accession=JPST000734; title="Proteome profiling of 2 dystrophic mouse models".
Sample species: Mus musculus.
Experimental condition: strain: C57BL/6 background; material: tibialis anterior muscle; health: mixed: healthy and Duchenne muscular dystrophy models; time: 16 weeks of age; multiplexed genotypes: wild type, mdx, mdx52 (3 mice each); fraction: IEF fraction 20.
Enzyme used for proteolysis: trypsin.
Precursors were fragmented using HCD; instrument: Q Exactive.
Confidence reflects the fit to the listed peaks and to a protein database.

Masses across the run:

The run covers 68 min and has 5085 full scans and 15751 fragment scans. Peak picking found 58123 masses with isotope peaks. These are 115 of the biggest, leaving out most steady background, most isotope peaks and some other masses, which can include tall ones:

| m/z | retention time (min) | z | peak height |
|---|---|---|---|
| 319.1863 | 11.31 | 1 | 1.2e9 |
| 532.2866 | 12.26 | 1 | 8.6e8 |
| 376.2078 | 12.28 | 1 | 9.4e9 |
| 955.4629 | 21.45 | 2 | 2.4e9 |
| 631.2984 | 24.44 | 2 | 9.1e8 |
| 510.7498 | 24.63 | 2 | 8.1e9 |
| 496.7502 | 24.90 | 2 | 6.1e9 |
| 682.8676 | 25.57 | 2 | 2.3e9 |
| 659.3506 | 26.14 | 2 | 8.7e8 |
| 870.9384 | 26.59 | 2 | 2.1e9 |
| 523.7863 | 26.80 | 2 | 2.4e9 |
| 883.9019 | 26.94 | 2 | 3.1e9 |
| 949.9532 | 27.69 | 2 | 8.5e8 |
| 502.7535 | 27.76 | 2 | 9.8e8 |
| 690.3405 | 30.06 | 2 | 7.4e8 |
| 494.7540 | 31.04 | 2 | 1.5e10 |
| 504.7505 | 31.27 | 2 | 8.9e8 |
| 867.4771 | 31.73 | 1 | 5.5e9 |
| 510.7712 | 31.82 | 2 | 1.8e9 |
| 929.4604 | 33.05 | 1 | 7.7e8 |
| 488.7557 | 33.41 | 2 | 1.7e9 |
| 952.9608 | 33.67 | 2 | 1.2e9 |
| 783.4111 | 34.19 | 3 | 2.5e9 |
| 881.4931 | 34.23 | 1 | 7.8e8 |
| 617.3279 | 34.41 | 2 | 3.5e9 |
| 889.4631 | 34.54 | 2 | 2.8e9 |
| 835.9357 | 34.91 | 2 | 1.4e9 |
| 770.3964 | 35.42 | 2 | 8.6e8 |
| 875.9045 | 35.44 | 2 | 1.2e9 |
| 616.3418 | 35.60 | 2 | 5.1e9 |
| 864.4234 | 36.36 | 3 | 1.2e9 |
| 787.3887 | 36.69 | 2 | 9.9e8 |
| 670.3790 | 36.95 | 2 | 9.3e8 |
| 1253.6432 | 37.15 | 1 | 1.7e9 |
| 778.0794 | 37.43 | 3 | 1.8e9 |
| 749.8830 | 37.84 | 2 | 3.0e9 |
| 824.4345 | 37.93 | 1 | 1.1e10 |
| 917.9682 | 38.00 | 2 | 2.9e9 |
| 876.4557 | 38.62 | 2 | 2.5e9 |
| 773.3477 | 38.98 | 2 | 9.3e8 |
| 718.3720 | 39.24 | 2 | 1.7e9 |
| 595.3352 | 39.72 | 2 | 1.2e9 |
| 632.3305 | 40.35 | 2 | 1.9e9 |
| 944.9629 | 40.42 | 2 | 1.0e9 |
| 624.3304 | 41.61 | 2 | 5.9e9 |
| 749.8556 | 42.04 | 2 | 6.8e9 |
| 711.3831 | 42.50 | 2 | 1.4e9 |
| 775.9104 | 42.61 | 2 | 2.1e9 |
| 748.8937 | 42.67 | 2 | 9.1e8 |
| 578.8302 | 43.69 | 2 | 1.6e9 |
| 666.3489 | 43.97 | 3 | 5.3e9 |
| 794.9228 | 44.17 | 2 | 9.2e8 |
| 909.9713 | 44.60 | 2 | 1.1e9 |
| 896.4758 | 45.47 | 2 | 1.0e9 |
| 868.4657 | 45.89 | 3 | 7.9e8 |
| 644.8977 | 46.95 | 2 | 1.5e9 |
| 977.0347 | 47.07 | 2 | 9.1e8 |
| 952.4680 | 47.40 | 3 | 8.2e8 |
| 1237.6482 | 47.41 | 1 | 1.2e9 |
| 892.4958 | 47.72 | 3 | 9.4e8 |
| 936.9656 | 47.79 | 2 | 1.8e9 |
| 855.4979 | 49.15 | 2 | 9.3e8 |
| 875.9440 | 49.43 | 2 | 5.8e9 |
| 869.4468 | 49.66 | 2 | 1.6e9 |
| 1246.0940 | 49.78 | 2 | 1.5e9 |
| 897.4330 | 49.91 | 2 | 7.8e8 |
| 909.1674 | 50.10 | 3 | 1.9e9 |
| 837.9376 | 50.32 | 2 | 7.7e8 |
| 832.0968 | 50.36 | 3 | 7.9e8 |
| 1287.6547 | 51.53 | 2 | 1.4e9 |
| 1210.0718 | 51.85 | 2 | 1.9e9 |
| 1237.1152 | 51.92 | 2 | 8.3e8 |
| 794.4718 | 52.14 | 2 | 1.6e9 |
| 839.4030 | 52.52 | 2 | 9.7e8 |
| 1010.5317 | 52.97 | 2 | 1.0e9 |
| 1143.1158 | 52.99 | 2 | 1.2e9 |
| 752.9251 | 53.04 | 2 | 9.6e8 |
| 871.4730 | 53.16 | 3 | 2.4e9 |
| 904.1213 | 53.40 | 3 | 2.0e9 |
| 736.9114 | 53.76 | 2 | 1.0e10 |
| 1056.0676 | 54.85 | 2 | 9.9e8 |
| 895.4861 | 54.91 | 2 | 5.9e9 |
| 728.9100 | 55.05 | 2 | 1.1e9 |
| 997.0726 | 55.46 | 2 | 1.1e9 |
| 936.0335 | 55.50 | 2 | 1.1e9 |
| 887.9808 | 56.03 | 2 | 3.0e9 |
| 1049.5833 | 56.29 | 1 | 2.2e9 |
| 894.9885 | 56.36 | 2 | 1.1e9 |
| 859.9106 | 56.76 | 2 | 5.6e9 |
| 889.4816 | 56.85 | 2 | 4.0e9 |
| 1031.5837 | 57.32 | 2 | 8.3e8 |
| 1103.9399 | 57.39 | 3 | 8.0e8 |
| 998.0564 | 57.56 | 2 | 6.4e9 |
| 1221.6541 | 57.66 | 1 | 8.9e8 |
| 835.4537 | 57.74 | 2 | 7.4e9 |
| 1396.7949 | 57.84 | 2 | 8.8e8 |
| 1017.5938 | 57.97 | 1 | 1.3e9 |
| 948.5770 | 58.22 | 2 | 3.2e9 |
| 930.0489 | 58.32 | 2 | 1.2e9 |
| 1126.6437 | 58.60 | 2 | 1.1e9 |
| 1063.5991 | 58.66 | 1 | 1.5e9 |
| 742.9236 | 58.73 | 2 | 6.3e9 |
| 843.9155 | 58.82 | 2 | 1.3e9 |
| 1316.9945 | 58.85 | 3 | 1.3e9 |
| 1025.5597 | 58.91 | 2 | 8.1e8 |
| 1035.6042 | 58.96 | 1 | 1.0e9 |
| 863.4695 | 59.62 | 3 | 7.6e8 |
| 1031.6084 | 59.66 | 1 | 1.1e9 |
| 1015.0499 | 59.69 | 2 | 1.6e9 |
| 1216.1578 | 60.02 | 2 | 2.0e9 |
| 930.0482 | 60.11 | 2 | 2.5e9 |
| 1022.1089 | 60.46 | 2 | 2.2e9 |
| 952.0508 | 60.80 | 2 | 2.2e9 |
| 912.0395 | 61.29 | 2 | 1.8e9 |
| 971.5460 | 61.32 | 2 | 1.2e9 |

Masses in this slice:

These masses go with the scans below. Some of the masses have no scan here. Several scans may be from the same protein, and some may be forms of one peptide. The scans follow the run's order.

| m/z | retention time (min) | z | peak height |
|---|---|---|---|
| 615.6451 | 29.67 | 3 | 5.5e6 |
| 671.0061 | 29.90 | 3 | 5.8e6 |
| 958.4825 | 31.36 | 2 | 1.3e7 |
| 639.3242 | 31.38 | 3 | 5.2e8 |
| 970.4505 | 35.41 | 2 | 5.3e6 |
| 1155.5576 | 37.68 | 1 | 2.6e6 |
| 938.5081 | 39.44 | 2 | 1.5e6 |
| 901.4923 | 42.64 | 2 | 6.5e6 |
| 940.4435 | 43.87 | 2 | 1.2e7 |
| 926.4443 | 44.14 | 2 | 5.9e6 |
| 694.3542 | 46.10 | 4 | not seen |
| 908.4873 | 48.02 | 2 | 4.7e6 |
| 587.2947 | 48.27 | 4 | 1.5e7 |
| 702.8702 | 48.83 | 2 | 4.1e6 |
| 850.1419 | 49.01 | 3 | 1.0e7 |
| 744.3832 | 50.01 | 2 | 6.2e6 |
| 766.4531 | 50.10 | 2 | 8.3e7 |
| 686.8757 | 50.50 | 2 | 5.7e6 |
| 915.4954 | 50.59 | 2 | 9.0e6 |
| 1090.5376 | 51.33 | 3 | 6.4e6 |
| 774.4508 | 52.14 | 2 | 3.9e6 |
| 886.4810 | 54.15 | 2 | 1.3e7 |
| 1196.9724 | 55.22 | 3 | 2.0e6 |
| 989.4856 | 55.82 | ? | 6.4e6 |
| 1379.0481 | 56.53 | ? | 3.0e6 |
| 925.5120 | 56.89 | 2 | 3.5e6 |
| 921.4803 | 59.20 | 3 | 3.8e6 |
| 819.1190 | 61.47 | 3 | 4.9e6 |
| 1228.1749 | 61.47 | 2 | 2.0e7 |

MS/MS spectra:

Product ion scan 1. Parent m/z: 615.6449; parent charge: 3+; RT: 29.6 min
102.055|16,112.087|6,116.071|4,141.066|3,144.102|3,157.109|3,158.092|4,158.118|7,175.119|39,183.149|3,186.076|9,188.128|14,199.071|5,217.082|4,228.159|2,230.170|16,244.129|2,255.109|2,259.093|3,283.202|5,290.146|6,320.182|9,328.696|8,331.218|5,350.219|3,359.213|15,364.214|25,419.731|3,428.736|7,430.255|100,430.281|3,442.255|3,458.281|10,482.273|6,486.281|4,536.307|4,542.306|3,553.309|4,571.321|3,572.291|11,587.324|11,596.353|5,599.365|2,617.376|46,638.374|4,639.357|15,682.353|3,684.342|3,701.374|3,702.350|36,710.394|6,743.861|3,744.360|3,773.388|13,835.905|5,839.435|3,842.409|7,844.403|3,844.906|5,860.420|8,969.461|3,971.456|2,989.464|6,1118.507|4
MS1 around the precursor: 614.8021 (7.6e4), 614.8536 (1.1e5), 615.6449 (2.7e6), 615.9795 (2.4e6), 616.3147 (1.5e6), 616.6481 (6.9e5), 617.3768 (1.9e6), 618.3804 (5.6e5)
Suggested sequence: [TMT6plex]-EVEDASEEAPLRDR (99%)
Fragment matches: 175.119 -> y1, 290.146 -> y2, 328.696 -> y5^2, 364.214 -> y6^2, 428.736 -> y7^2, 572.291 -> y10^2, 743.861 -> y13^2, 359.213 -> b1, 458.281 -> b2, 587.324 -> b3, 702.350 -> b4, 773.388 -> b5, 860.420 -> b6, 989.464 -> b7, 1118.507 -> b8, 835.905 -> b13^2, 157.109 -> y1-18, 158.092 -> y1-17, 542.306 -> y4-17, 638.374 -> y5-18, 639.357 -> y5-17, 320.182 -> y5-17^2, 710.394 -> y6-17, 839.435 -> y7-17, 419.731 -> y7-18^2, 684.342 -> b4-18, 842.409 -> b6-18, 971.456 -> b7-18, 331.218 -> a1, 199.071 -> int SE-18, 217.082 -> int SE, 259.093 -> int EE, 482.273 -> int PLRD, 102.055 -> imm. E, 112.087 -> imm. R-17, 230.170 -> intact tag, 744.360 -> y13^2 M+1

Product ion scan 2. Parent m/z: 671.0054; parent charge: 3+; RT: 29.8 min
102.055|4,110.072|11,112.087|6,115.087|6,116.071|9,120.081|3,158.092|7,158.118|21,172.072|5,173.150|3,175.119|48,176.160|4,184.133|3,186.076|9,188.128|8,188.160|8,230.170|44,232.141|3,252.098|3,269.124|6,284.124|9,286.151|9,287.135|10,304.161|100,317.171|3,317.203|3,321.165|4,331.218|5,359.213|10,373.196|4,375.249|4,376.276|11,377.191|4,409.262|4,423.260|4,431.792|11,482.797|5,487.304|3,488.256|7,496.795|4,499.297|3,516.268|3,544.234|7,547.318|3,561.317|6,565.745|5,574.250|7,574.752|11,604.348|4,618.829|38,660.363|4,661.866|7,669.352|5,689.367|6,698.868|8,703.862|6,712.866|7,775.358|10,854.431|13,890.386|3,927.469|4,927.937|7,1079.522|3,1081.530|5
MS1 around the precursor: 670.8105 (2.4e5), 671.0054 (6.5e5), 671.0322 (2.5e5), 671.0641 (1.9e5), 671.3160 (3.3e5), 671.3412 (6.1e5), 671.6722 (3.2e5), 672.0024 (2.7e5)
Suggested sequence: [TMT6plex]-EEK[TMT6plex]FEDTSPADER (99%)
Fragment matches: 175.119 -> y1, 304.161 -> y2, 775.358 -> y7, 890.386 -> y8, 359.213 -> b1, 488.256 -> b2, 423.260 -> b3^2, 496.795 -> b4^2, 561.317 -> b5^2, 618.829 -> b6^2, 669.352 -> b7^2, 712.866 -> b8^2, 854.431 -> b11^2, 158.092 -> y1-17, 286.151 -> y2-18, 287.135 -> y2-17, 574.752 -> y10-18^2, 703.862 -> b8-18^2, 331.218 -> a1, 284.124 -> int PAD, 487.304 -> int EK[TMT6plex], 102.055 -> imm. E, 112.087 -> imm. R-17, 120.081 -> imm. F, 230.170 -> intact tag

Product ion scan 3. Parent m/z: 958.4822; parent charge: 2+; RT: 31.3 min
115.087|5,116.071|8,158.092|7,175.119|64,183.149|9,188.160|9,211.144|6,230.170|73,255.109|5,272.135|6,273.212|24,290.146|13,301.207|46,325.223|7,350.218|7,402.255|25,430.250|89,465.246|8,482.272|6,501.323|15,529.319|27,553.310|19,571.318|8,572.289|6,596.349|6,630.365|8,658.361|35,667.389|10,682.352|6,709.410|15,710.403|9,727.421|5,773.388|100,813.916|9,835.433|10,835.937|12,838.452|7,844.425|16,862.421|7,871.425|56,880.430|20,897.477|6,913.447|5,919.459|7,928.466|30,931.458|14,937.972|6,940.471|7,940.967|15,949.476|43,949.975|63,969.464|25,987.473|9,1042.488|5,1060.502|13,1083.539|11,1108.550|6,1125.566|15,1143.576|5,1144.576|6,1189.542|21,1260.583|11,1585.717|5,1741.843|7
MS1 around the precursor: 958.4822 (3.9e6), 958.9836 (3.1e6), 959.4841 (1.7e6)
Compared with scan 1, this peptide measures about 71.04 Da heavier. The peaks in common include that scan's y1, y2 and y10^2. Shifted by that mass: scan 1's b1 to 430.250 (b2 here), b2 to 529.319 (b3 here), b3 to 658.361 (b4 here), b4 to 773.388 (b5 here), b5 to 844.425 (b6 here).
Suggested sequence: [TMT6plex]-AEVEDASEEAPLRDR (99%)
Fragment matches: 175.119 -> y1, 290.146 -> y2, 727.421 -> y6, 1143.576 -> y10, 572.289 -> y10^2, 301.207 -> b1, 430.250 -> b2, 529.319 -> b3, 658.361 -> b4, 773.388 -> b5, 844.425 -> b6, 931.458 -> b7, 1060.502 -> b8, 1189.542 -> b9, 1260.583 -> b10, 813.916 -> b13^2, 1741.843 -> b14, 871.425 -> b14^2, 158.092 -> y1-17, 272.135 -> y2-18, 709.410 -> y6-18, 838.452 -> y7-18, 1125.566 -> y10-18, 913.447 -> b7-18, 1042.488 -> b8-18, 862.421 -> b14-18^2, 273.212 -> a1, 402.255 -> a2, 501.323 -> a3, 630.365 -> a4, 949.476 -> prec-18^2, 949.975 -> prec-17^2, 183.149 -> int PL-28, 211.144 -> int PL, 482.272 -> int PLRD, 230.170 -> intact tag, 1144.576 -> y10 M+1

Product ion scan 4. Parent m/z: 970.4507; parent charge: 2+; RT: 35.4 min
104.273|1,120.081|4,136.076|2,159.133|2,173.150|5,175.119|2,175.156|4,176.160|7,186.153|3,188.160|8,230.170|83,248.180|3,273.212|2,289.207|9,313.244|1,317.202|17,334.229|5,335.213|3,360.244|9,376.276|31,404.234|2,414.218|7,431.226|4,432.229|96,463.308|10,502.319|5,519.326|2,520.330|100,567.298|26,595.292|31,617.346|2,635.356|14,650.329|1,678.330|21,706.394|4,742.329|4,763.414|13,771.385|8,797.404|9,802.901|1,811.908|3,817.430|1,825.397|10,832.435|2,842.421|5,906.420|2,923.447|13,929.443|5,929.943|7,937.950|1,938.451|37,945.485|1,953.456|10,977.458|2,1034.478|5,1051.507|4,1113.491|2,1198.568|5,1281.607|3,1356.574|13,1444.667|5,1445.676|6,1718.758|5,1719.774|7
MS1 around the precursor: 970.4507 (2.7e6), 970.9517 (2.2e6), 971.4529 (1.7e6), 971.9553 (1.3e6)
Suggested sequence: [TMT6plex]-SDYM[Oxidation]FQC[Carbamidomethyl]GADGSK[TMT6plex] (99%)
Fragment matches: 376.276 -> y1, 463.308 -> y2, 520.330 -> y3, 635.356 -> y4, 706.394 -> y5, 763.414 -> y6, 923.447 -> y7, 1051.507 -> y8, 1198.568 -> y9, 317.202 -> b1, 432.229 -> b2, 595.292 -> b3, 742.329 -> b4, 502.319 -> y3-18, 617.346 -> y4-18, 906.420 -> y7-17, 1034.478 -> y8-17, 1281.607 -> y10-64, 1444.667 -> y11-64, 414.218 -> b2-18, 678.330 -> b4-64, 825.397 -> b5-64, 953.456 -> b6-64, 1113.491 -> b7-64, 1356.574 -> b10-64, 289.207 -> a1, 404.234 -> a2, 567.298 -> a3, 938.451 -> prec-64^2, 120.081 -> imm. F, 136.076 -> imm. Y, 230.170 -> intact tag, 1445.676 -> y11-64 M+1

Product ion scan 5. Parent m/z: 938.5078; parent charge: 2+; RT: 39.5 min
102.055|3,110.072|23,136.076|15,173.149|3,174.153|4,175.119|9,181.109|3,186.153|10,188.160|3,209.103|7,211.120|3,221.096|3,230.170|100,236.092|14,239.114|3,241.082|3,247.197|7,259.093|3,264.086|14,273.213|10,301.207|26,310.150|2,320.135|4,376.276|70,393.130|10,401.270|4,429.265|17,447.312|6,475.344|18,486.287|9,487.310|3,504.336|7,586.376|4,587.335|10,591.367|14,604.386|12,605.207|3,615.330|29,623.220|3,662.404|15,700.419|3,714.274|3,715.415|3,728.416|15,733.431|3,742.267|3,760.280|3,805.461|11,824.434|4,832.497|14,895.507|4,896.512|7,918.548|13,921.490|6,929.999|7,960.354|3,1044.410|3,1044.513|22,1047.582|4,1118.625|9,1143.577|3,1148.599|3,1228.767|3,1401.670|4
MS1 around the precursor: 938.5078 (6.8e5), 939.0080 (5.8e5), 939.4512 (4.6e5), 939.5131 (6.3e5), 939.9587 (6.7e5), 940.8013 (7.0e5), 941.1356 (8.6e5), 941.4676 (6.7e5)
Suggested sequence: [TMT6plex]-AQGEISNDVEEVK[TMT6plex] (99%)
Fragment matches: 376.276 -> y1, 475.344 -> y2, 604.386 -> y3, 733.431 -> y4, 832.497 -> y5, 1148.599 -> y8, 301.207 -> b1, 429.265 -> b2, 486.287 -> b3, 615.330 -> b4, 728.416 -> b5, 1044.513 -> b8, 1143.577 -> b9, 1401.670 -> b11, 586.376 -> y3-18, 715.415 -> y4-18, 273.213 -> a1, 401.270 -> a2, 587.335 -> a4, 700.419 -> a5, 929.999 -> prec-17^2, 241.082 -> int EE-18, 259.093 -> int EE, 102.055 -> imm. E, 230.170 -> intact tag

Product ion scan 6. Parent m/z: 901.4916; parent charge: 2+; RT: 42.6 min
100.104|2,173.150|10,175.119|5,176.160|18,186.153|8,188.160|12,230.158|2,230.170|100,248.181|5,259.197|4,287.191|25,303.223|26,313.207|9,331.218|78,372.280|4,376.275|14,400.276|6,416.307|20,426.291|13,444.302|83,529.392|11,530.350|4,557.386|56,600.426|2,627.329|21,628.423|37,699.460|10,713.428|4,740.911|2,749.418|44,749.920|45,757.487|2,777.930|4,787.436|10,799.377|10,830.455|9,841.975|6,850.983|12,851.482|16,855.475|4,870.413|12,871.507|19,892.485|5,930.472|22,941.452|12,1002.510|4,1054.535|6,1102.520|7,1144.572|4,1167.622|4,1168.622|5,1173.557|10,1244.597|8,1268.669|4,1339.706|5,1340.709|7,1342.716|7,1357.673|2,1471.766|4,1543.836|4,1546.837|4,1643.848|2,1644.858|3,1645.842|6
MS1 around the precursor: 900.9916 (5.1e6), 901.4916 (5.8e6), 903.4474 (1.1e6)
Suggested sequence: unassigned

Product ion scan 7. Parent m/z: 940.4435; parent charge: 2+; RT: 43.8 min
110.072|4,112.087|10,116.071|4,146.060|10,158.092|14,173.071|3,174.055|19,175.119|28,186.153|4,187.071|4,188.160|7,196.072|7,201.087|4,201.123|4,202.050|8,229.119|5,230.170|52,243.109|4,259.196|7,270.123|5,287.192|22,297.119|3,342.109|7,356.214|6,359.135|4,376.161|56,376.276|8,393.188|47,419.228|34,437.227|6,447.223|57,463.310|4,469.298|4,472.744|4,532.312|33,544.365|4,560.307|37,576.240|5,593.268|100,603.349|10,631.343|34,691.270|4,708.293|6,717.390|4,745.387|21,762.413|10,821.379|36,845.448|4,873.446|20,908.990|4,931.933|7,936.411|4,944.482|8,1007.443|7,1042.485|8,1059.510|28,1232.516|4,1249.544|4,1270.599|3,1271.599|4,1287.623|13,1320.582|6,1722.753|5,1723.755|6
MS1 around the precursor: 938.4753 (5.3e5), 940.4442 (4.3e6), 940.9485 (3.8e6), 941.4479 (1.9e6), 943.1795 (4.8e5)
Suggested sequence: [TMT6plex]-GC[Carbamidomethyl]LANQADLDAEW[Dioxidation]R (90%)
Fragment matches: 175.119 -> y1, 393.188 -> y2, 593.268 -> y4, 708.293 -> y5, 821.379 -> y6, 936.411 -> y7, 1007.443 -> y8, 1249.544 -> y10, 1320.582 -> y11, 287.192 -> b1, 447.223 -> b2, 560.307 -> b3, 631.343 -> b4, 745.387 -> b5, 873.446 -> b6, 944.482 -> b7, 1059.510 -> b8, 1287.623 -> b10, 158.092 -> y1-17, 376.161 -> y2-17, 576.240 -> y4-17, 691.270 -> y5-17, 1232.516 -> y10-17, 1042.485 -> b8-17, 1270.599 -> b10-17, 259.196 -> a1, 419.228 -> a2, 532.312 -> a3, 603.349 -> a4, 717.390 -> a5, 845.448 -> a6, 931.933 -> prec-17^2, 187.071 -> int AD, 201.087 -> int AE, 201.123 -> int DL-28, 229.119 -> int DL, 243.109 -> int NQ, 112.087 -> imm. R-17, 230.170 -> intact tag, 1271.599 -> b10-17 M+1

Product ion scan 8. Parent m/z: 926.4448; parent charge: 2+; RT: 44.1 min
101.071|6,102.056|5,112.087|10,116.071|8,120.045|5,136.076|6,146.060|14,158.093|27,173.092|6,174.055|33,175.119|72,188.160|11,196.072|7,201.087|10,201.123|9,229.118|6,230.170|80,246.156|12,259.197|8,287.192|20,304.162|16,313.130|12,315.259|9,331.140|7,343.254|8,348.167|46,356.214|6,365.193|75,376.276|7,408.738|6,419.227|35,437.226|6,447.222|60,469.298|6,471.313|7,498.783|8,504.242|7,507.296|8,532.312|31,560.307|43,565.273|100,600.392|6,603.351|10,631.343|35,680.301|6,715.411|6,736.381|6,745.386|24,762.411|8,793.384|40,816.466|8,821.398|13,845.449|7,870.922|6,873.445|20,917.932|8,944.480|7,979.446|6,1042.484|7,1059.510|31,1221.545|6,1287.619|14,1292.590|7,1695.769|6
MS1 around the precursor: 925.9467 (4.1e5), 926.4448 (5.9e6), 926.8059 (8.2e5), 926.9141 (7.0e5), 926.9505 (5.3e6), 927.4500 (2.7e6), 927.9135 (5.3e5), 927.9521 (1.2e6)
Against scan 7, this peptide measures about 28.00 Da lighter. Recurring here: that scan's b3, b4, b5, b6, b7, b8, b10 and y1. Moved by the same mass: scan 7's y2 to 365.193, y4 to 565.273, y5 to 680.301, y6 to 793.384, y8 to 979.446.
Suggested sequence: [TMT6plex]-GC[Carbamidomethyl]LANQADLDAEW[Trp->Kynurenin]R (90%)
Fragment matches: 175.119 -> y1, 365.193 -> y2, 565.273 -> y4, 680.301 -> y5, 793.384 -> y6, 979.446 -> y8, 1221.545 -> y10, 1292.590 -> y11, 287.192 -> b1, 447.222 -> b2, 560.307 -> b3, 631.343 -> b4, 745.386 -> b5, 873.445 -> b6, 944.480 -> b7, 1059.510 -> b8, 1287.619 -> b10, 158.093 -> y1-17, 348.167 -> y2-17, 1042.484 -> b8-17, 259.197 -> a1, 419.227 -> a2, 532.312 -> a3, 603.351 -> a4, 845.449 -> a6, 917.932 -> prec-17^2, 173.092 -> int AE-28, 201.087 -> int AE, 201.123 -> int DL-28, 229.118 -> int DL, 101.071 -> imm. Q, 102.056 -> imm. E, 112.087 -> imm. R-17, 230.170 -> intact tag

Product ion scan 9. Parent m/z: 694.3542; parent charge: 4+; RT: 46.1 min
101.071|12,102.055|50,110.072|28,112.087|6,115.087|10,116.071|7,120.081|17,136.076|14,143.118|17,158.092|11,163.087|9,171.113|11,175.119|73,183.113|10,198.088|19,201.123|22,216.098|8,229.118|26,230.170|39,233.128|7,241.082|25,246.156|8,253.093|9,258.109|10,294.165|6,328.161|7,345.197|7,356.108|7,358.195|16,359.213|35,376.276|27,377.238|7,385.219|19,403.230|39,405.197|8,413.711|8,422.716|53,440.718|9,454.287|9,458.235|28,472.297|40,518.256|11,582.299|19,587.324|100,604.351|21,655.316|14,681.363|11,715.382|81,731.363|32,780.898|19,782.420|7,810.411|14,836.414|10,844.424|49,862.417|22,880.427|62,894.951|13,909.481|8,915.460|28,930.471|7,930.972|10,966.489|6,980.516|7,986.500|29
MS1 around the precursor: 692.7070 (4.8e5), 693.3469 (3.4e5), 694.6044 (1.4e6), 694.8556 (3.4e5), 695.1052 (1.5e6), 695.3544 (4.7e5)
Suggested sequence: [TMT6plex]-EIDQEAAVEVSQLRD[Dehydrated]PQHDLDR (70%) / [TMT6plex]-EIDQEAAVEVS[Dehydrated]QLRDPQHDLDR (15%)
Fragment matches (first sequence): 175.119 -> y1, 403.230 -> y3, 518.256 -> y4, 655.316 -> y5, 328.161 -> y5^2, 880.427 -> y7, 440.718 -> y7^2, 731.363 -> y12^2, 780.898 -> y13^2, 894.951 -> y15^2, 930.471 -> y16^2, 359.213 -> b1, 472.297 -> b2, 587.324 -> b3, 715.382 -> b4, 844.424 -> b5, 915.460 -> b6, 986.500 -> b7, 158.092 -> y1-17, 385.219 -> y3-18, 862.417 -> y7-18, 836.414 -> y14-18^2, 454.287 -> b2-18, 143.118 -> int AV-28, 171.113 -> int AV, 198.088 -> int SQ-18, 201.123 -> int ID-28, 216.098 -> int SQ, 229.118 -> int ID, 253.093 -> int HD, 258.109 -> int QE, 101.071 -> imm. Q, 102.055 -> imm. E, 110.072 -> imm. H, 112.087 -> imm. R-17, 230.170 -> intact tag, 930.972 -> y16^2 M+1

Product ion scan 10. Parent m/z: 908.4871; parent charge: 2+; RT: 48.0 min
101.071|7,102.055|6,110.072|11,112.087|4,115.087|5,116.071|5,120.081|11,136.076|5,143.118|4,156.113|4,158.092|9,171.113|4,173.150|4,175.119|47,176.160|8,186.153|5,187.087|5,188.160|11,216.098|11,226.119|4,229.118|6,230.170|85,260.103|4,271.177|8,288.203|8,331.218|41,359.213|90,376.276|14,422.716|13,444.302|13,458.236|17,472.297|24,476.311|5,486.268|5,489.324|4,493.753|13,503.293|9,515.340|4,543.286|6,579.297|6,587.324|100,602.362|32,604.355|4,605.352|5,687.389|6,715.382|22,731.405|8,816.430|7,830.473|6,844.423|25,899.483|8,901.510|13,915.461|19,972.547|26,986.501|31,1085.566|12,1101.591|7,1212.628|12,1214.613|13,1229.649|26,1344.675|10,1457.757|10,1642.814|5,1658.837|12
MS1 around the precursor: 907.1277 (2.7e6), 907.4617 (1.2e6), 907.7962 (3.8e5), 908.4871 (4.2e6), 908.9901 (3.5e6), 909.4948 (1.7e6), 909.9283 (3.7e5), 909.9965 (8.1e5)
Suggested sequence: [TMT6plex]-EIDQEAAVEVSQLR (99%)
Fragment matches: 175.119 -> y1, 288.203 -> y2, 503.293 -> y4, 602.362 -> y5, 731.405 -> y6, 830.473 -> y7, 901.510 -> y8, 972.547 -> y9, 1101.591 -> y10, 1229.649 -> y11, 1344.675 -> y12, 1457.757 -> y13, 359.213 -> b1, 472.297 -> b2, 587.324 -> b3, 715.382 -> b4, 844.423 -> b5, 915.461 -> b6, 986.501 -> b7, 1085.566 -> b8, 1214.613 -> b9, 158.092 -> y1-17, 271.177 -> y2-17, 486.268 -> y4-17, 1212.628 -> y11-17, 331.218 -> a1, 444.302 -> a2, 687.389 -> a4, 816.430 -> a5, 899.483 -> prec-18^2, 143.118 -> int AV-28, 171.113 -> int AV, 216.098 -> int SQ, 229.118 -> int ID, 101.071 -> imm. Q, 102.055 -> imm. E, 112.087 -> imm. R-17, 230.170 -> intact tag

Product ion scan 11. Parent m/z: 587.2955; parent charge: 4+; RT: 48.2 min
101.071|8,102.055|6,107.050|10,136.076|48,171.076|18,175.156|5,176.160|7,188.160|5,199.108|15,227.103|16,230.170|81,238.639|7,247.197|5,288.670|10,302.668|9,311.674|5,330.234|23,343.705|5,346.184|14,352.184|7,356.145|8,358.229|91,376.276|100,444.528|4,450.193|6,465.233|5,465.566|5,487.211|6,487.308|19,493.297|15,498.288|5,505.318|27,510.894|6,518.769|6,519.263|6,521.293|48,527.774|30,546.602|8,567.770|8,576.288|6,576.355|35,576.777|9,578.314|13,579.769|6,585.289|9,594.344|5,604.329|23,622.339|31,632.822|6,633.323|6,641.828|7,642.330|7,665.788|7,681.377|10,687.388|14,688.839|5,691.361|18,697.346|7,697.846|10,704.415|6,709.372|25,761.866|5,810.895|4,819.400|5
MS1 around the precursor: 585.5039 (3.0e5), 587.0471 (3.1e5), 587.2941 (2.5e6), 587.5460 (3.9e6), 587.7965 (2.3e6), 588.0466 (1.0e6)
Suggested sequence: [TMT6plex]-QYTSPEEIDAQLQAEK[TMT6plex] and a calcium ion in place of two protons (+37.947 Da), position not fixed by the fragments (90%)
Fragment matches: 376.276 -> y1, 505.318 -> y2, 576.355 -> y3, 704.415 -> y4, 585.289 -> y8^2, 641.828 -> y9^2, 819.400 -> y12^2, 358.229 -> b1, 521.293 -> b2, 622.339 -> b3, 709.372 -> b4, 487.308 -> y2-18, 687.388 -> y4-17, 343.705 -> y4-18^2, 576.288 -> y8-18^2, 576.777 -> y8-17^2, 632.822 -> y9-18^2, 697.346 -> y10-18^2, 761.866 -> y11-18^2, 604.329 -> b3-18, 691.361 -> b4-18, 330.234 -> a1, 493.297 -> a2, 594.344 -> a3, 681.377 -> a4, 199.108 -> int PE-28, 227.103 -> int PE, 356.145 -> int PEE, 101.071 -> imm. Q, 102.055 -> imm. E, 136.076 -> imm. Y, 230.170 -> intact tag, 633.323 -> y9-18^2 M+1, 642.330 -> y9^2 M+1, 697.846 -> y10-18^2 M+1

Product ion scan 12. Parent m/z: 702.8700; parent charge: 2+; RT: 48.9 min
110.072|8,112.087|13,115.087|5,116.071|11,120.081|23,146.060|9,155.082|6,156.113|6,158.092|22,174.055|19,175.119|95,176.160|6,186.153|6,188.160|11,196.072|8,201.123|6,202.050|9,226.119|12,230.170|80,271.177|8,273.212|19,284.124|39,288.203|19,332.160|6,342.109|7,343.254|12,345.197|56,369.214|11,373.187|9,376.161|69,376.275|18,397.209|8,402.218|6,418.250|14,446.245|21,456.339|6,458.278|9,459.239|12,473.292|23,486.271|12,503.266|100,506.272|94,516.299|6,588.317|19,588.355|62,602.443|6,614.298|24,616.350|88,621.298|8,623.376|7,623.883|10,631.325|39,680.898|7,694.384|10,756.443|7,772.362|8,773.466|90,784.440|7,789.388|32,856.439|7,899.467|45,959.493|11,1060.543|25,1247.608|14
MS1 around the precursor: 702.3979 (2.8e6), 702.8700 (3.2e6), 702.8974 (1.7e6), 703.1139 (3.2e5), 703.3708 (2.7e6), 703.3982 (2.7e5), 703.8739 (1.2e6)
Suggested sequence: [TMT6plex]-DTGIPADIW[Dioxidation]R (90%)
Fragment matches: 175.119 -> y1, 506.272 -> y3, 621.298 -> y4, 789.388 -> y6, 959.493 -> y8, 1060.543 -> y9, 345.197 -> b1, 446.245 -> b2, 503.266 -> b3, 616.350 -> b4, 784.440 -> b6, 899.467 -> b7, 158.092 -> y1-17, 376.161 -> y2-17, 772.362 -> y6-17, 418.250 -> a2, 588.355 -> a4, 756.443 -> a6, 284.124 -> int PAD, 332.160 -> int IW[Dioxidation], 369.214 -> int TGIP, 397.209 -> int IPAD, 112.087 -> imm. R-17, 230.170 -> intact tag

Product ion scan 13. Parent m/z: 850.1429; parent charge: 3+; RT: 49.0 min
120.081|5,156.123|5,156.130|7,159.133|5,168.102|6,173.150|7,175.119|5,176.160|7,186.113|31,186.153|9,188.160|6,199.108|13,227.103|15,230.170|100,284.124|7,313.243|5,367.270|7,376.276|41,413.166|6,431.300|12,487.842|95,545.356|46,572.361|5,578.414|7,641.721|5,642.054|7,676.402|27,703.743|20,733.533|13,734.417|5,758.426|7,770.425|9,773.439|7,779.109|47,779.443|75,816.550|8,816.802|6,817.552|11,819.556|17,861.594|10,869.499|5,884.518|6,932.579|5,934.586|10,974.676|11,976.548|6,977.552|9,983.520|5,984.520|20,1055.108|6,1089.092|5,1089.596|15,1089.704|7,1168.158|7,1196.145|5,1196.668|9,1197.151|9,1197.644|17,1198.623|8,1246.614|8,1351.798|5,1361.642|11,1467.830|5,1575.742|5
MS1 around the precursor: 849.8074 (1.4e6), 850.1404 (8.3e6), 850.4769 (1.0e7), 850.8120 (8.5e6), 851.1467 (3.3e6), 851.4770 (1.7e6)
Suggested sequence: [TMT6plex]-IPEGEK[Succinyl]VDFDDIQK[TMT6plex]K[TMT6plex] (90%)
Fragment matches: 376.276 -> y1, 733.533 -> y2, 367.270 -> y2^2, 861.594 -> y3, 431.300 -> y3^2, 974.676 -> y4, 487.842 -> y4^2, 1089.704 -> y5, 545.356 -> y5^2, 1351.798 -> y7, 676.402 -> y7^2, 983.520 -> b6, 284.124 -> int PEG, 413.166 -> int PEGE, 120.081 -> imm. F, 230.170 -> intact tag

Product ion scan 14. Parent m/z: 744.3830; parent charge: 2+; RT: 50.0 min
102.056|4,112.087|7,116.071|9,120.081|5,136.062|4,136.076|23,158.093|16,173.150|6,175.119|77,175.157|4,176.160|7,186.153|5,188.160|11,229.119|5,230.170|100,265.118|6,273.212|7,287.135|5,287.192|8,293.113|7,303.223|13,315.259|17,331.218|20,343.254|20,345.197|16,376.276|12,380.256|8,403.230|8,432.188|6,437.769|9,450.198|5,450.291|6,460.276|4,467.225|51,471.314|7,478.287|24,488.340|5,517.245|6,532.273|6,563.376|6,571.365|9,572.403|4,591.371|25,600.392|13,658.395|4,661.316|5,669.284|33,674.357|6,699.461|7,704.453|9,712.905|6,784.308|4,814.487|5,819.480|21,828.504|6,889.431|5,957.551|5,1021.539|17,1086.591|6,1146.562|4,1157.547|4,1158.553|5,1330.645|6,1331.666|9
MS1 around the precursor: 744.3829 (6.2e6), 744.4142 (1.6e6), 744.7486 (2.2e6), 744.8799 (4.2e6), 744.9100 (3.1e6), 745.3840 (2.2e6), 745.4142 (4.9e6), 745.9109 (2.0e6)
Suggested sequence: [TMT6plex]-TFLLDSDYER (99%)
Fragment matches: 175.119 -> y1, 467.225 -> y3, 669.284 -> y5, 784.308 -> y6, 1157.547 -> y9, 331.218 -> b1, 478.287 -> b2, 591.371 -> b3, 704.453 -> b4, 819.480 -> b5, 1021.539 -> b7, 158.093 -> y1-17, 287.135 -> y2-17, 450.198 -> y3-17, 460.276 -> b2-18, 303.223 -> a1, 450.291 -> a2, 563.376 -> a3, 229.119 -> int LD, 265.118 -> int YE-28, 293.113 -> int YE, 102.056 -> imm. E, 112.087 -> imm. R-17, 120.081 -> imm. F, 136.076 -> imm. Y, 230.170 -> intact tag, 1158.553 -> y9 M+1

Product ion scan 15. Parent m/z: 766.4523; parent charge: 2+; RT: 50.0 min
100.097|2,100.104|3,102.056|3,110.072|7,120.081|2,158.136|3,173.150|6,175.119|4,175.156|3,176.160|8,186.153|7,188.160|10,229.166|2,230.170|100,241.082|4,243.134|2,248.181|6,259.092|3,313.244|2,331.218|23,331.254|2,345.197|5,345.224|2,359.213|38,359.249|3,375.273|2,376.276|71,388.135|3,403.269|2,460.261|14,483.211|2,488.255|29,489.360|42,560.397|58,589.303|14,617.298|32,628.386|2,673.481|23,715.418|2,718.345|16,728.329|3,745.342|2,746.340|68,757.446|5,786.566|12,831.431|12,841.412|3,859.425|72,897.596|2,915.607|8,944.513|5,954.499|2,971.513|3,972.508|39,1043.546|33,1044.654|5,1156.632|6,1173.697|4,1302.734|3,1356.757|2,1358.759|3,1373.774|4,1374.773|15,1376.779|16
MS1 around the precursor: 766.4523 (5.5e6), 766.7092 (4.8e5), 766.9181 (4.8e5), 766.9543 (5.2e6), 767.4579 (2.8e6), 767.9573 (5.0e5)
Suggested sequence: [TMT6plex]-EEEELIALK[TMT6plex] (99%)
Fragment matches: 376.276 -> y1, 489.360 -> y2, 560.397 -> y3, 673.481 -> y4, 786.566 -> y5, 915.607 -> y6, 1044.654 -> y7, 1173.697 -> y8, 359.213 -> b1, 488.255 -> b2, 617.298 -> b3, 746.340 -> b4, 859.425 -> b5, 972.508 -> b6, 1043.546 -> b7, 1156.632 -> b8, 359.249 -> y1-17, 897.596 -> y6-18, 728.329 -> b4-18, 841.412 -> b5-18, 954.499 -> b6-18, 331.218 -> a1, 460.261 -> a2, 589.303 -> a3, 718.345 -> a4, 831.431 -> a5, 944.513 -> a6, 757.446 -> prec-18^2, 241.082 -> int EE-18, 243.134 -> int EL, 259.092 -> int EE, 388.135 -> int EEE, 102.056 -> imm. E, 230.170 -> intact tag

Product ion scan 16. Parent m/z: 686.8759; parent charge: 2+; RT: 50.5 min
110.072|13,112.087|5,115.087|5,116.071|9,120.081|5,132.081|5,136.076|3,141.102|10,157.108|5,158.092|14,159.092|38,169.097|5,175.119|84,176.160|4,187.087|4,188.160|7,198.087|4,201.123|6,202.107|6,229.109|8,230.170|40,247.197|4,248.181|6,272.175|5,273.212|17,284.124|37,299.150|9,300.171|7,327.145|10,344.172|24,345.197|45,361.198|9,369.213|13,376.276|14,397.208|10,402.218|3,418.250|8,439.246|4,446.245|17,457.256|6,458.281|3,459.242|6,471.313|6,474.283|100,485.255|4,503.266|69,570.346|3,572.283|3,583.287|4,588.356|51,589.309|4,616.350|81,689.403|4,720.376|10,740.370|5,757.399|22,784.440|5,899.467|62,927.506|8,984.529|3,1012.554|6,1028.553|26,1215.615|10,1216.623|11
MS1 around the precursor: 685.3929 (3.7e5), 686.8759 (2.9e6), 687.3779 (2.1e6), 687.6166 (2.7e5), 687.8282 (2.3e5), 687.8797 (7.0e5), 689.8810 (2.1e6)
Compared with scan 12, the neutral mass is about 31.99 Da lighter. The peaks in common include scan 12's b1, b2, b3, b4, b6, b7 and y1. Moved by the same mass: that scan's y3 to 474.283, y4 to 589.309, y6 to 757.399, y8 to 927.506, y9 to 1028.553.
Suggested sequence: [TMT6plex]-DTGIPADIWR (99%)
Fragment matches: 175.119 -> y1, 361.198 -> y2, 474.283 -> y3, 589.309 -> y4, 757.399 -> y6, 927.506 -> y8, 1028.553 -> y9, 345.197 -> b1, 446.245 -> b2, 503.266 -> b3, 616.350 -> b4, 784.440 -> b6, 899.467 -> b7, 1012.554 -> b8, 157.108 -> y1-18, 158.092 -> y1-17, 344.172 -> y2-17, 457.256 -> y3-17, 572.283 -> y4-17, 740.370 -> y6-17, 485.255 -> b3-18, 418.250 -> a2, 588.356 -> a4, 141.102 -> int PA-28, 169.097 -> int PA, 272.175 -> int IW-28, 284.124 -> int PAD, 300.171 -> int IW, 369.213 -> int TGIP, 397.208 -> int IPAD, 583.287 -> int PADIW, 112.087 -> imm. R-17, 159.092 -> imm. W, 230.170 -> intact tag

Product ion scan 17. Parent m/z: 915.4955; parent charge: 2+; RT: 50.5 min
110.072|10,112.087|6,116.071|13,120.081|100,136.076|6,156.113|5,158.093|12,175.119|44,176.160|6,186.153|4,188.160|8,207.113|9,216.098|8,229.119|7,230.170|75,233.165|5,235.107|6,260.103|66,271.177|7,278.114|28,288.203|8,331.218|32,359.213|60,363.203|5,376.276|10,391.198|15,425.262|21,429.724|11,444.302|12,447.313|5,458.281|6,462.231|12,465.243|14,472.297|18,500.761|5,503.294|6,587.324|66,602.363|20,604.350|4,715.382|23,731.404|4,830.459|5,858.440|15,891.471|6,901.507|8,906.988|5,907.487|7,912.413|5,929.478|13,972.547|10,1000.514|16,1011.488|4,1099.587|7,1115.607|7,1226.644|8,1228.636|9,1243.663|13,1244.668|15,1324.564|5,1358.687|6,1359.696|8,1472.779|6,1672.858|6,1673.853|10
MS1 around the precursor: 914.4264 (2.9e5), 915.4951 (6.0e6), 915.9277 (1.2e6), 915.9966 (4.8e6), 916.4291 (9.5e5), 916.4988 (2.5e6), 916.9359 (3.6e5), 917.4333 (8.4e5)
Against scan 10, this peptide measures about 14.02 Da heavier. Recurring here: scan 10's b4, y1, y2, y4, y5, y6, y8 and y9. Shifted by that mass: that scan's b5 to 858.440, b6 to 929.478, b7 to 1000.514, b8 to 1099.587, b9 to 1228.636.
Suggested sequence: [TMT6plex]-EIDQE[Methyl]AAVEVSQLR (90%)
Fragment matches: 175.119 -> y1, 288.203 -> y2, 503.294 -> y4, 602.363 -> y5, 731.404 -> y6, 901.507 -> y8, 972.547 -> y9, 1115.607 -> y10, 1243.663 -> y11, 1358.687 -> y12, 359.213 -> b1, 472.297 -> b2, 587.324 -> b3, 715.382 -> b4, 858.440 -> b5, 929.478 -> b6, 1000.514 -> b7, 1099.587 -> b8, 1228.636 -> b9, 158.093 -> y1-17, 271.177 -> y2-17, 1226.644 -> y11-17, 331.218 -> a1, 444.302 -> a2, 906.988 -> prec-17^2, 216.098 -> int SQ, 229.119 -> int ID, 112.087 -> imm. R-17, 230.170 -> intact tag, 907.487 -> prec-17^2 M+1, 1244.668 -> y11 M+1, 1359.696 -> y12 M+1

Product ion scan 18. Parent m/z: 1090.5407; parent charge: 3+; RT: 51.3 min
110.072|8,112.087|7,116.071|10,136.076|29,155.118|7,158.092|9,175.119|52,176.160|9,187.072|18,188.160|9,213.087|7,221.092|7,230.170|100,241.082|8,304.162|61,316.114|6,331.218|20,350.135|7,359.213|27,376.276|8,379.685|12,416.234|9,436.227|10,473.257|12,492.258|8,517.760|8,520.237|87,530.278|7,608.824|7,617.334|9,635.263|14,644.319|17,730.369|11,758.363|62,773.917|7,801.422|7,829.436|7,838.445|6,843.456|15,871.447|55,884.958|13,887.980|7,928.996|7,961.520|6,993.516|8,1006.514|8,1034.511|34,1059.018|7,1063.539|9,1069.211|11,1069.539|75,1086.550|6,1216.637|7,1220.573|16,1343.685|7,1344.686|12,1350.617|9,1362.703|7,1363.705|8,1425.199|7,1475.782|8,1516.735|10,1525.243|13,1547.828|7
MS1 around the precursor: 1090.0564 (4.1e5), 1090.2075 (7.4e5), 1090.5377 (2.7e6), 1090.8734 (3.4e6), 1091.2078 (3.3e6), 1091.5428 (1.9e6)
Suggested sequence: [TMT6plex]-EGGGNNLYGEEM[Oxidation]VQALEQLK[TMT6plex]DSEER (99%)
Fragment matches: 175.119 -> y1, 304.162 -> y2, 520.237 -> y4, 635.263 -> y5, 617.334 -> y8^2, 1362.703 -> y9, 1475.782 -> y10, 773.917 -> y11^2, 359.213 -> b1, 416.234 -> b2, 473.257 -> b3, 530.278 -> b4, 644.319 -> b5, 758.363 -> b6, 871.447 -> b7, 1034.511 -> b8, 1220.573 -> b10, 158.092 -> y1-17, 1216.637 -> y8-17, 608.824 -> y8-17^2, 1344.686 -> y9-18, 829.436 -> y12-17^2, 331.218 -> a1, 730.369 -> a6, 843.456 -> a7, 1006.514 -> a8, 1069.211 -> prec-64^3, 187.072 -> int GE, 221.092 -> int YG, 316.114 -> int GEE, 350.135 -> int YGE, 112.087 -> imm. R-17, 136.076 -> imm. Y, 230.170 -> intact tag, 1363.705 -> y9 M+1

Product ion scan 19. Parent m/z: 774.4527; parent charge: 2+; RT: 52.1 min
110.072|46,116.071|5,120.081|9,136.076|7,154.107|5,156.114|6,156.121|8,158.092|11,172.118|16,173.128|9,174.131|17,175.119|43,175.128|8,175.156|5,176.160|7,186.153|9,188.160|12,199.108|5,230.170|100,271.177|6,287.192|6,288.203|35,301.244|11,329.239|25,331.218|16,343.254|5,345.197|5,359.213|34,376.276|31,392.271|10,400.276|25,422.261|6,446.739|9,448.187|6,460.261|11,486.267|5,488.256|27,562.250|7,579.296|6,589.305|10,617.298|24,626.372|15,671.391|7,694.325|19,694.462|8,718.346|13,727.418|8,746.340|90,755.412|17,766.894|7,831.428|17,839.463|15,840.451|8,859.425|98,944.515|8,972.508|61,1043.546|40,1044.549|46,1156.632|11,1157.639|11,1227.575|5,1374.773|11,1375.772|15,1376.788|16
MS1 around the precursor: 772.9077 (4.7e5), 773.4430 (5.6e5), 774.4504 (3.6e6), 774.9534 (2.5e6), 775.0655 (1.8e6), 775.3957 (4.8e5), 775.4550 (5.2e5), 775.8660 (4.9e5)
Suggested sequence: [TMT6plex]-EEEELK[TMT6plex]RR picked at isotope +1 (55%) / [TMT6plex]-EEEELISLK[TMT6plex] (20%) / [TMT6plex]-EEEERIK[TMT6plex]R picked at isotope +1 (15%)
Fragment matches (first sequence): 175.119 -> y1, 331.218 -> y2, 359.213 -> b1, 488.256 -> b2, 617.298 -> b3, 746.340 -> b4, 859.425 -> b5, 158.092 -> y1-17, 460.261 -> a2, 589.305 -> a3, 718.346 -> a4, 831.428 -> a5, 230.170 -> intact tag

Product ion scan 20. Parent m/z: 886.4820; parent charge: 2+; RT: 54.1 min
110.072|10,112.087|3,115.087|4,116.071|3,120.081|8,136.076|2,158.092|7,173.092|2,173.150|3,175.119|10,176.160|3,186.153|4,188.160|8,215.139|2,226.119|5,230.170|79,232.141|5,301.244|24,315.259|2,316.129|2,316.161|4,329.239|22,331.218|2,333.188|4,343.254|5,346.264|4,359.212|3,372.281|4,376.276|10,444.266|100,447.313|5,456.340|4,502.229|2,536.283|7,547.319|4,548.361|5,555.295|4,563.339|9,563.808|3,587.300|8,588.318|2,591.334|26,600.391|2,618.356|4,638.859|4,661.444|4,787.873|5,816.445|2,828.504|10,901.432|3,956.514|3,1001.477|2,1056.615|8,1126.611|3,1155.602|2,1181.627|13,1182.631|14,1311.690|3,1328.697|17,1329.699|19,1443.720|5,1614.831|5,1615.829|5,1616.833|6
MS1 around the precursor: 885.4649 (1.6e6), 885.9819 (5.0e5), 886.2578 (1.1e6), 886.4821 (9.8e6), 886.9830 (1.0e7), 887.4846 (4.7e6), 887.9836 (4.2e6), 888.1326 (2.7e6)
Suggested sequence: [TMT6plex]-VDFPQD[Dehydrated]QLATLTGR (85%)
Fragment matches: 175.119 -> y1, 232.141 -> y2, 333.188 -> y3, 547.319 -> y5, 618.356 -> y6, 956.514 -> y9, 1181.627 -> y11, 1328.697 -> y12, 1443.720 -> y13, 329.239 -> b1, 444.266 -> b2, 591.334 -> b3, 816.445 -> b5, 158.092 -> y1-17, 316.161 -> y3-17, 301.244 -> a1, 563.339 -> a3, 173.092 -> int AT, 215.139 -> int TL, 226.119 -> int PQ, 112.087 -> imm. R-17, 120.081 -> imm. F, 230.170 -> intact tag, 1182.631 -> y11 M+1, 1329.699 -> y12 M+1

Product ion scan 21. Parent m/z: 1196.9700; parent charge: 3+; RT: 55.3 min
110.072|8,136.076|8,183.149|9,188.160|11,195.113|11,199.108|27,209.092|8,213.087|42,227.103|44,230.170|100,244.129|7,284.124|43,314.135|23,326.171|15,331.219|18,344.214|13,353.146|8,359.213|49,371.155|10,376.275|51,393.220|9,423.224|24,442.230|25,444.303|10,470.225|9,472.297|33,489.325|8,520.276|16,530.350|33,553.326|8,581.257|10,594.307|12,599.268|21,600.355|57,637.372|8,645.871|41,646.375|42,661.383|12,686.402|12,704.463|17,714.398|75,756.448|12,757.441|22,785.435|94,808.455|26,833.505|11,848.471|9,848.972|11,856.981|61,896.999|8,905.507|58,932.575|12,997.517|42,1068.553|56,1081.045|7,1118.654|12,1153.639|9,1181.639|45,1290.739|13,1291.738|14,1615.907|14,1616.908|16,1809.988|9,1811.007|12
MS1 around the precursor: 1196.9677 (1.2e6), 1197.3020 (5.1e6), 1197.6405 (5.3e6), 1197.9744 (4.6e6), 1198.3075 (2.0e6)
Suggested sequence: [TMT6plex]-ELQNAPDAIPESGVEPPPLDTAWVEATRK[TMT6plex] (99%)
Fragment matches: 376.275 -> y1, 704.463 -> y4, 833.505 -> y5, 932.575 -> y6, 1118.654 -> y7, 1290.739 -> y9, 645.871 -> y9^2, 1615.907 -> y12, 808.455 -> y12^2, 856.981 -> y13^2, 905.507 -> y14^2, 359.213 -> b1, 472.297 -> b2, 600.355 -> b3, 714.398 -> b4, 785.435 -> b5, 997.517 -> b7, 1068.553 -> b8, 1181.639 -> b9, 848.471 -> y13-17^2, 896.999 -> y14-17^2, 331.219 -> a1, 444.303 -> a2, 686.402 -> a4, 757.441 -> a5, 1153.639 -> a9, 195.113 -> int PP, 199.108 -> int PE-28, 209.092 -> int PE-18, 213.087 -> int PD, 227.103 -> int PE, 244.129 -> int SGV, 284.124 -> int APD, 314.135 -> int PES, 326.171 -> int VEP, 371.155 -> int PESG, 423.224 -> int VEPP, 470.225 -> int PESGV, 520.276 -> int PPPLD, 599.268 -> int PESGVE, 230.170 -> intact tag, 646.375 -> y9^2 M+1, 848.972 -> y13-17^2 M+1, 1291.738 -> y9 M+1, 1616.908 -> y12 M+1

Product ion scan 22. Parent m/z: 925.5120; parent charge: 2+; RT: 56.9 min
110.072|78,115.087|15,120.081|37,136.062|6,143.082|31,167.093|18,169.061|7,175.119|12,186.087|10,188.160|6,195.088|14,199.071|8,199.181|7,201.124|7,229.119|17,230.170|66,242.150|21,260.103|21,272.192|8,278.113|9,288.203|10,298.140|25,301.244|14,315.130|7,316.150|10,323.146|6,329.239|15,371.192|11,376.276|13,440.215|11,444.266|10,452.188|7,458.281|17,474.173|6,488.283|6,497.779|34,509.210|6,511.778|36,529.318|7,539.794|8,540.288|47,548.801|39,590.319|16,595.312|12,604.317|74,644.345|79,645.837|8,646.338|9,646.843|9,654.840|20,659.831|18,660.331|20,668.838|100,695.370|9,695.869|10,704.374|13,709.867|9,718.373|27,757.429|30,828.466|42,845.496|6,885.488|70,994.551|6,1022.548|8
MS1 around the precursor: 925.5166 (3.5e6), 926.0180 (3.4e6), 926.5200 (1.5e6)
Suggested sequence: [TMT6plex]-VEADLAGHGQEVLIGL (99%)
Fragment matches: 329.239 -> b1, 458.281 -> b2, 529.318 -> b3, 644.345 -> b4, 757.429 -> b5, 828.466 -> b6, 885.488 -> b7, 1022.548 -> b8, 511.778 -> b8^2, 540.288 -> b9^2, 604.317 -> b10^2, 668.838 -> b11^2, 718.373 -> b12^2, 595.312 -> b10-18^2, 659.831 -> b11-18^2, 660.331 -> b11-17^2, 301.244 -> a1, 994.551 -> a8, 167.093 -> int GH-28, 186.087 -> int GQ, 195.088 -> int GH, 201.124 -> int DL-28, 229.119 -> int DL, 242.150 -> int LAG, 315.130 -> int GQE, 323.146 -> int HGQ, 371.192 -> int ADLA, 452.188 -> int HGQE, 110.072 -> imm. H, 230.170 -> intact tag

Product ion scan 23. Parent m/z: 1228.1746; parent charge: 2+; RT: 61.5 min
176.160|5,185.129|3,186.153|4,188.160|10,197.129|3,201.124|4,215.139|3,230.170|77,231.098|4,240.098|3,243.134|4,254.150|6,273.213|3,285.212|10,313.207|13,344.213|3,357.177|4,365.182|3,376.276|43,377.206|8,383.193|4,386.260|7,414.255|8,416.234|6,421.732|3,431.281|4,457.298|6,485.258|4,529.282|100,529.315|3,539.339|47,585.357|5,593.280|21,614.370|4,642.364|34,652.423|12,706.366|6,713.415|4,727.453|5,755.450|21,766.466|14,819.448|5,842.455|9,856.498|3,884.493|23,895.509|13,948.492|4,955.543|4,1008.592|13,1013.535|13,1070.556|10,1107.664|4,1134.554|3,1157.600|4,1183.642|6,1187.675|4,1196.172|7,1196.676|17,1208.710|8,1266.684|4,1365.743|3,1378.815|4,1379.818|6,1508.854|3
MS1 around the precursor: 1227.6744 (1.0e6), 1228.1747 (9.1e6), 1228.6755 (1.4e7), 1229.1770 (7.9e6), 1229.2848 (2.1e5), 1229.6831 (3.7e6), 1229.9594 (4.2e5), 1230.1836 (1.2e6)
Suggested sequence: [TMT6plex]-M[Oxidation]TDLLEEGITVIENIYK[TMT6plex] (99%)
Fragment matches: 376.276 -> y1, 539.339 -> y2, 652.423 -> y3, 766.466 -> y4, 895.509 -> y5, 1008.592 -> y6, 1107.664 -> y7, 1208.710 -> y8, 1378.815 -> y10, 377.206 -> b1, 593.280 -> b3, 706.366 -> b4, 819.448 -> b5, 948.492 -> b6, 1134.554 -> b8, 414.255 -> b2-64, 529.282 -> b3-64, 642.364 -> b4-64, 755.450 -> b5-64, 884.493 -> b6-64, 1013.535 -> b7-64, 1070.556 -> b8-64, 1183.642 -> b9-64, 1196.172 -> prec-64^2, 357.177 -> int IEN, 485.258 -> int LLEE, 230.170 -> intact tag, 1196.676 -> prec-64^2 M+1, 1379.818 -> y10 M+1

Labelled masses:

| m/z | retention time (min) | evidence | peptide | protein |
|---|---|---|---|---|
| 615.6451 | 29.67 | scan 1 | [TMT6plex]-EVEDASEEAPLRDR | Srl |
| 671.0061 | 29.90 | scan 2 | [TMT6plex]-EEK[TMT6plex]FEDTSPADER | Trap1 |
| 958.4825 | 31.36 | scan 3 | [TMT6plex]-AEVEDASEEAPLRDR | Srl |
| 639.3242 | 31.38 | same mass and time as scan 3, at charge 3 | [TMT6plex]-AEVEDASEEAPLRDR | Srl |
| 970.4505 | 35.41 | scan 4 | [TMT6plex]-SDYM[Oxidation]FQC[Carbamidomethyl]GADGSK[TMT6plex] | Gss |
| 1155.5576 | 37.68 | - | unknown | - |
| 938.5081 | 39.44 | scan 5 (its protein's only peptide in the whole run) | [TMT6plex]-AQGEISNDVEEVK[TMT6plex] | Dmd (rests on one peptide) |
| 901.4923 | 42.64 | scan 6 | unknown | - |
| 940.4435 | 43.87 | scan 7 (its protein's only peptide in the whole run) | [TMT6plex]-GC[Carbamidomethyl]LANQADLDAEW[Dioxidation]R | Gpc1 (rests on one peptide) |
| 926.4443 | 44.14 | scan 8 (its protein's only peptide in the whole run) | [TMT6plex]-GC[Carbamidomethyl]LANQADLDAEW[Trp->Kynurenin]R | Gpc1 (rests on one peptide) |
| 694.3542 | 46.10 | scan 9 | [TMT6plex]-EIDQEAAVEVSQLRD[Dehydrated]PQHDLDR (site uncertain) | Uqcrfs1 |
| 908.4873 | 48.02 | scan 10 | [TMT6plex]-EIDQEAAVEVSQLR | Uqcrfs1 |
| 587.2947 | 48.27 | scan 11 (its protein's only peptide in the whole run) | [TMT6plex]-QYTSPEEIDAQLQAEK[TMT6plex] and a calcium ion in place of two protons (+37.947 Da), position not fixed by the fragments | Pdap1 (rests on one peptide) |
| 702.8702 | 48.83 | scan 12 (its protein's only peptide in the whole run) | [TMT6plex]-DTGIPADIW[Dioxidation]R | Mars1 (rests on one peptide) |
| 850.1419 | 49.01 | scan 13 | [TMT6plex]-IPEGEK[Succinyl]VDFDDIQK[TMT6plex]K[TMT6plex] | Tnnt3 |
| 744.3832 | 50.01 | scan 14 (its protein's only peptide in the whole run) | [TMT6plex]-TFLLDSDYER | Sbf2 (or a close relative) (rests on one peptide) |
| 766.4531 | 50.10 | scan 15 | [TMT6plex]-EEEELIALK[TMT6plex] | Tnnt3 (or a close relative) |
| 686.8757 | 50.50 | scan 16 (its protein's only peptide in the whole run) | [TMT6plex]-DTGIPADIWR | Mars1 (rests on one peptide) |
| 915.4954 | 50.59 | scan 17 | [TMT6plex]-EIDQE[Methyl]AAVEVSQLR | Uqcrfs1 |
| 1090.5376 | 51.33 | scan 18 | [TMT6plex]-EGGGNNLYGEEM[Oxidation]VQALEQLK[TMT6plex]DSEER | Gss |
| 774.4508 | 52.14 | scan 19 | [TMT6plex]-EEEELK[TMT6plex]RR picked at isotope +1 (uncertain) | - |
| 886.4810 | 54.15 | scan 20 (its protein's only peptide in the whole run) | [TMT6plex]-VDFPQD[Dehydrated]QLATLTGR | Mdh2 (rests on one peptide) |
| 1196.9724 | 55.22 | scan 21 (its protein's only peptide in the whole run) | [TMT6plex]-ELQNAPDAIPESGVEPPPLDTAWVEATRK[TMT6plex] | Gps1 (rests on one peptide) |
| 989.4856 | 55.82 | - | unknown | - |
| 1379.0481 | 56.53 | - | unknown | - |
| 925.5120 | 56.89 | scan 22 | [TMT6plex]-VEADLAGHGQEVLIGL | Mb |
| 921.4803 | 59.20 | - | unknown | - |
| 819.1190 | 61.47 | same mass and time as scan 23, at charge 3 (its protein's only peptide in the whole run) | [TMT6plex]-M[Oxidation]TDLLEEGITVIENIYK[TMT6plex] | Stxbp3 (rests on one peptide) |
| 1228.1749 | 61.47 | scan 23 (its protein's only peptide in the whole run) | [TMT6plex]-M[Oxidation]TDLLEEGITVIENIYK[TMT6plex] | Stxbp3 (rests on one peptide) |

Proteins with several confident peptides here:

- Scans 1 and 3: 2 peptides of Sarcalumenin (Srl, Q7TQ48). These scans cover residues 20-34 of its 472 residues.
- Scans 4 and 18: 2 peptides of Glutathione synthetase (Gss, P51855). These scans cover residues 126-138 and 368-392 of its 474 residues.
- Scans 9, 10 and 17: 2 peptides of Cytochrome b-c1 complex subunit Rieske, mitochondrial (Uqcrfs1, Q9CR68). These scans cover residues 183-204 of its 274 residues.
- Scans 13 and 15: 2 peptides of Troponin T, fast skeletal muscle (Tnnt3, Q9QZ47). These scans cover residues 62-76 and 99-107 of its 272 residues. 1 of the peptides could also come from a close relative.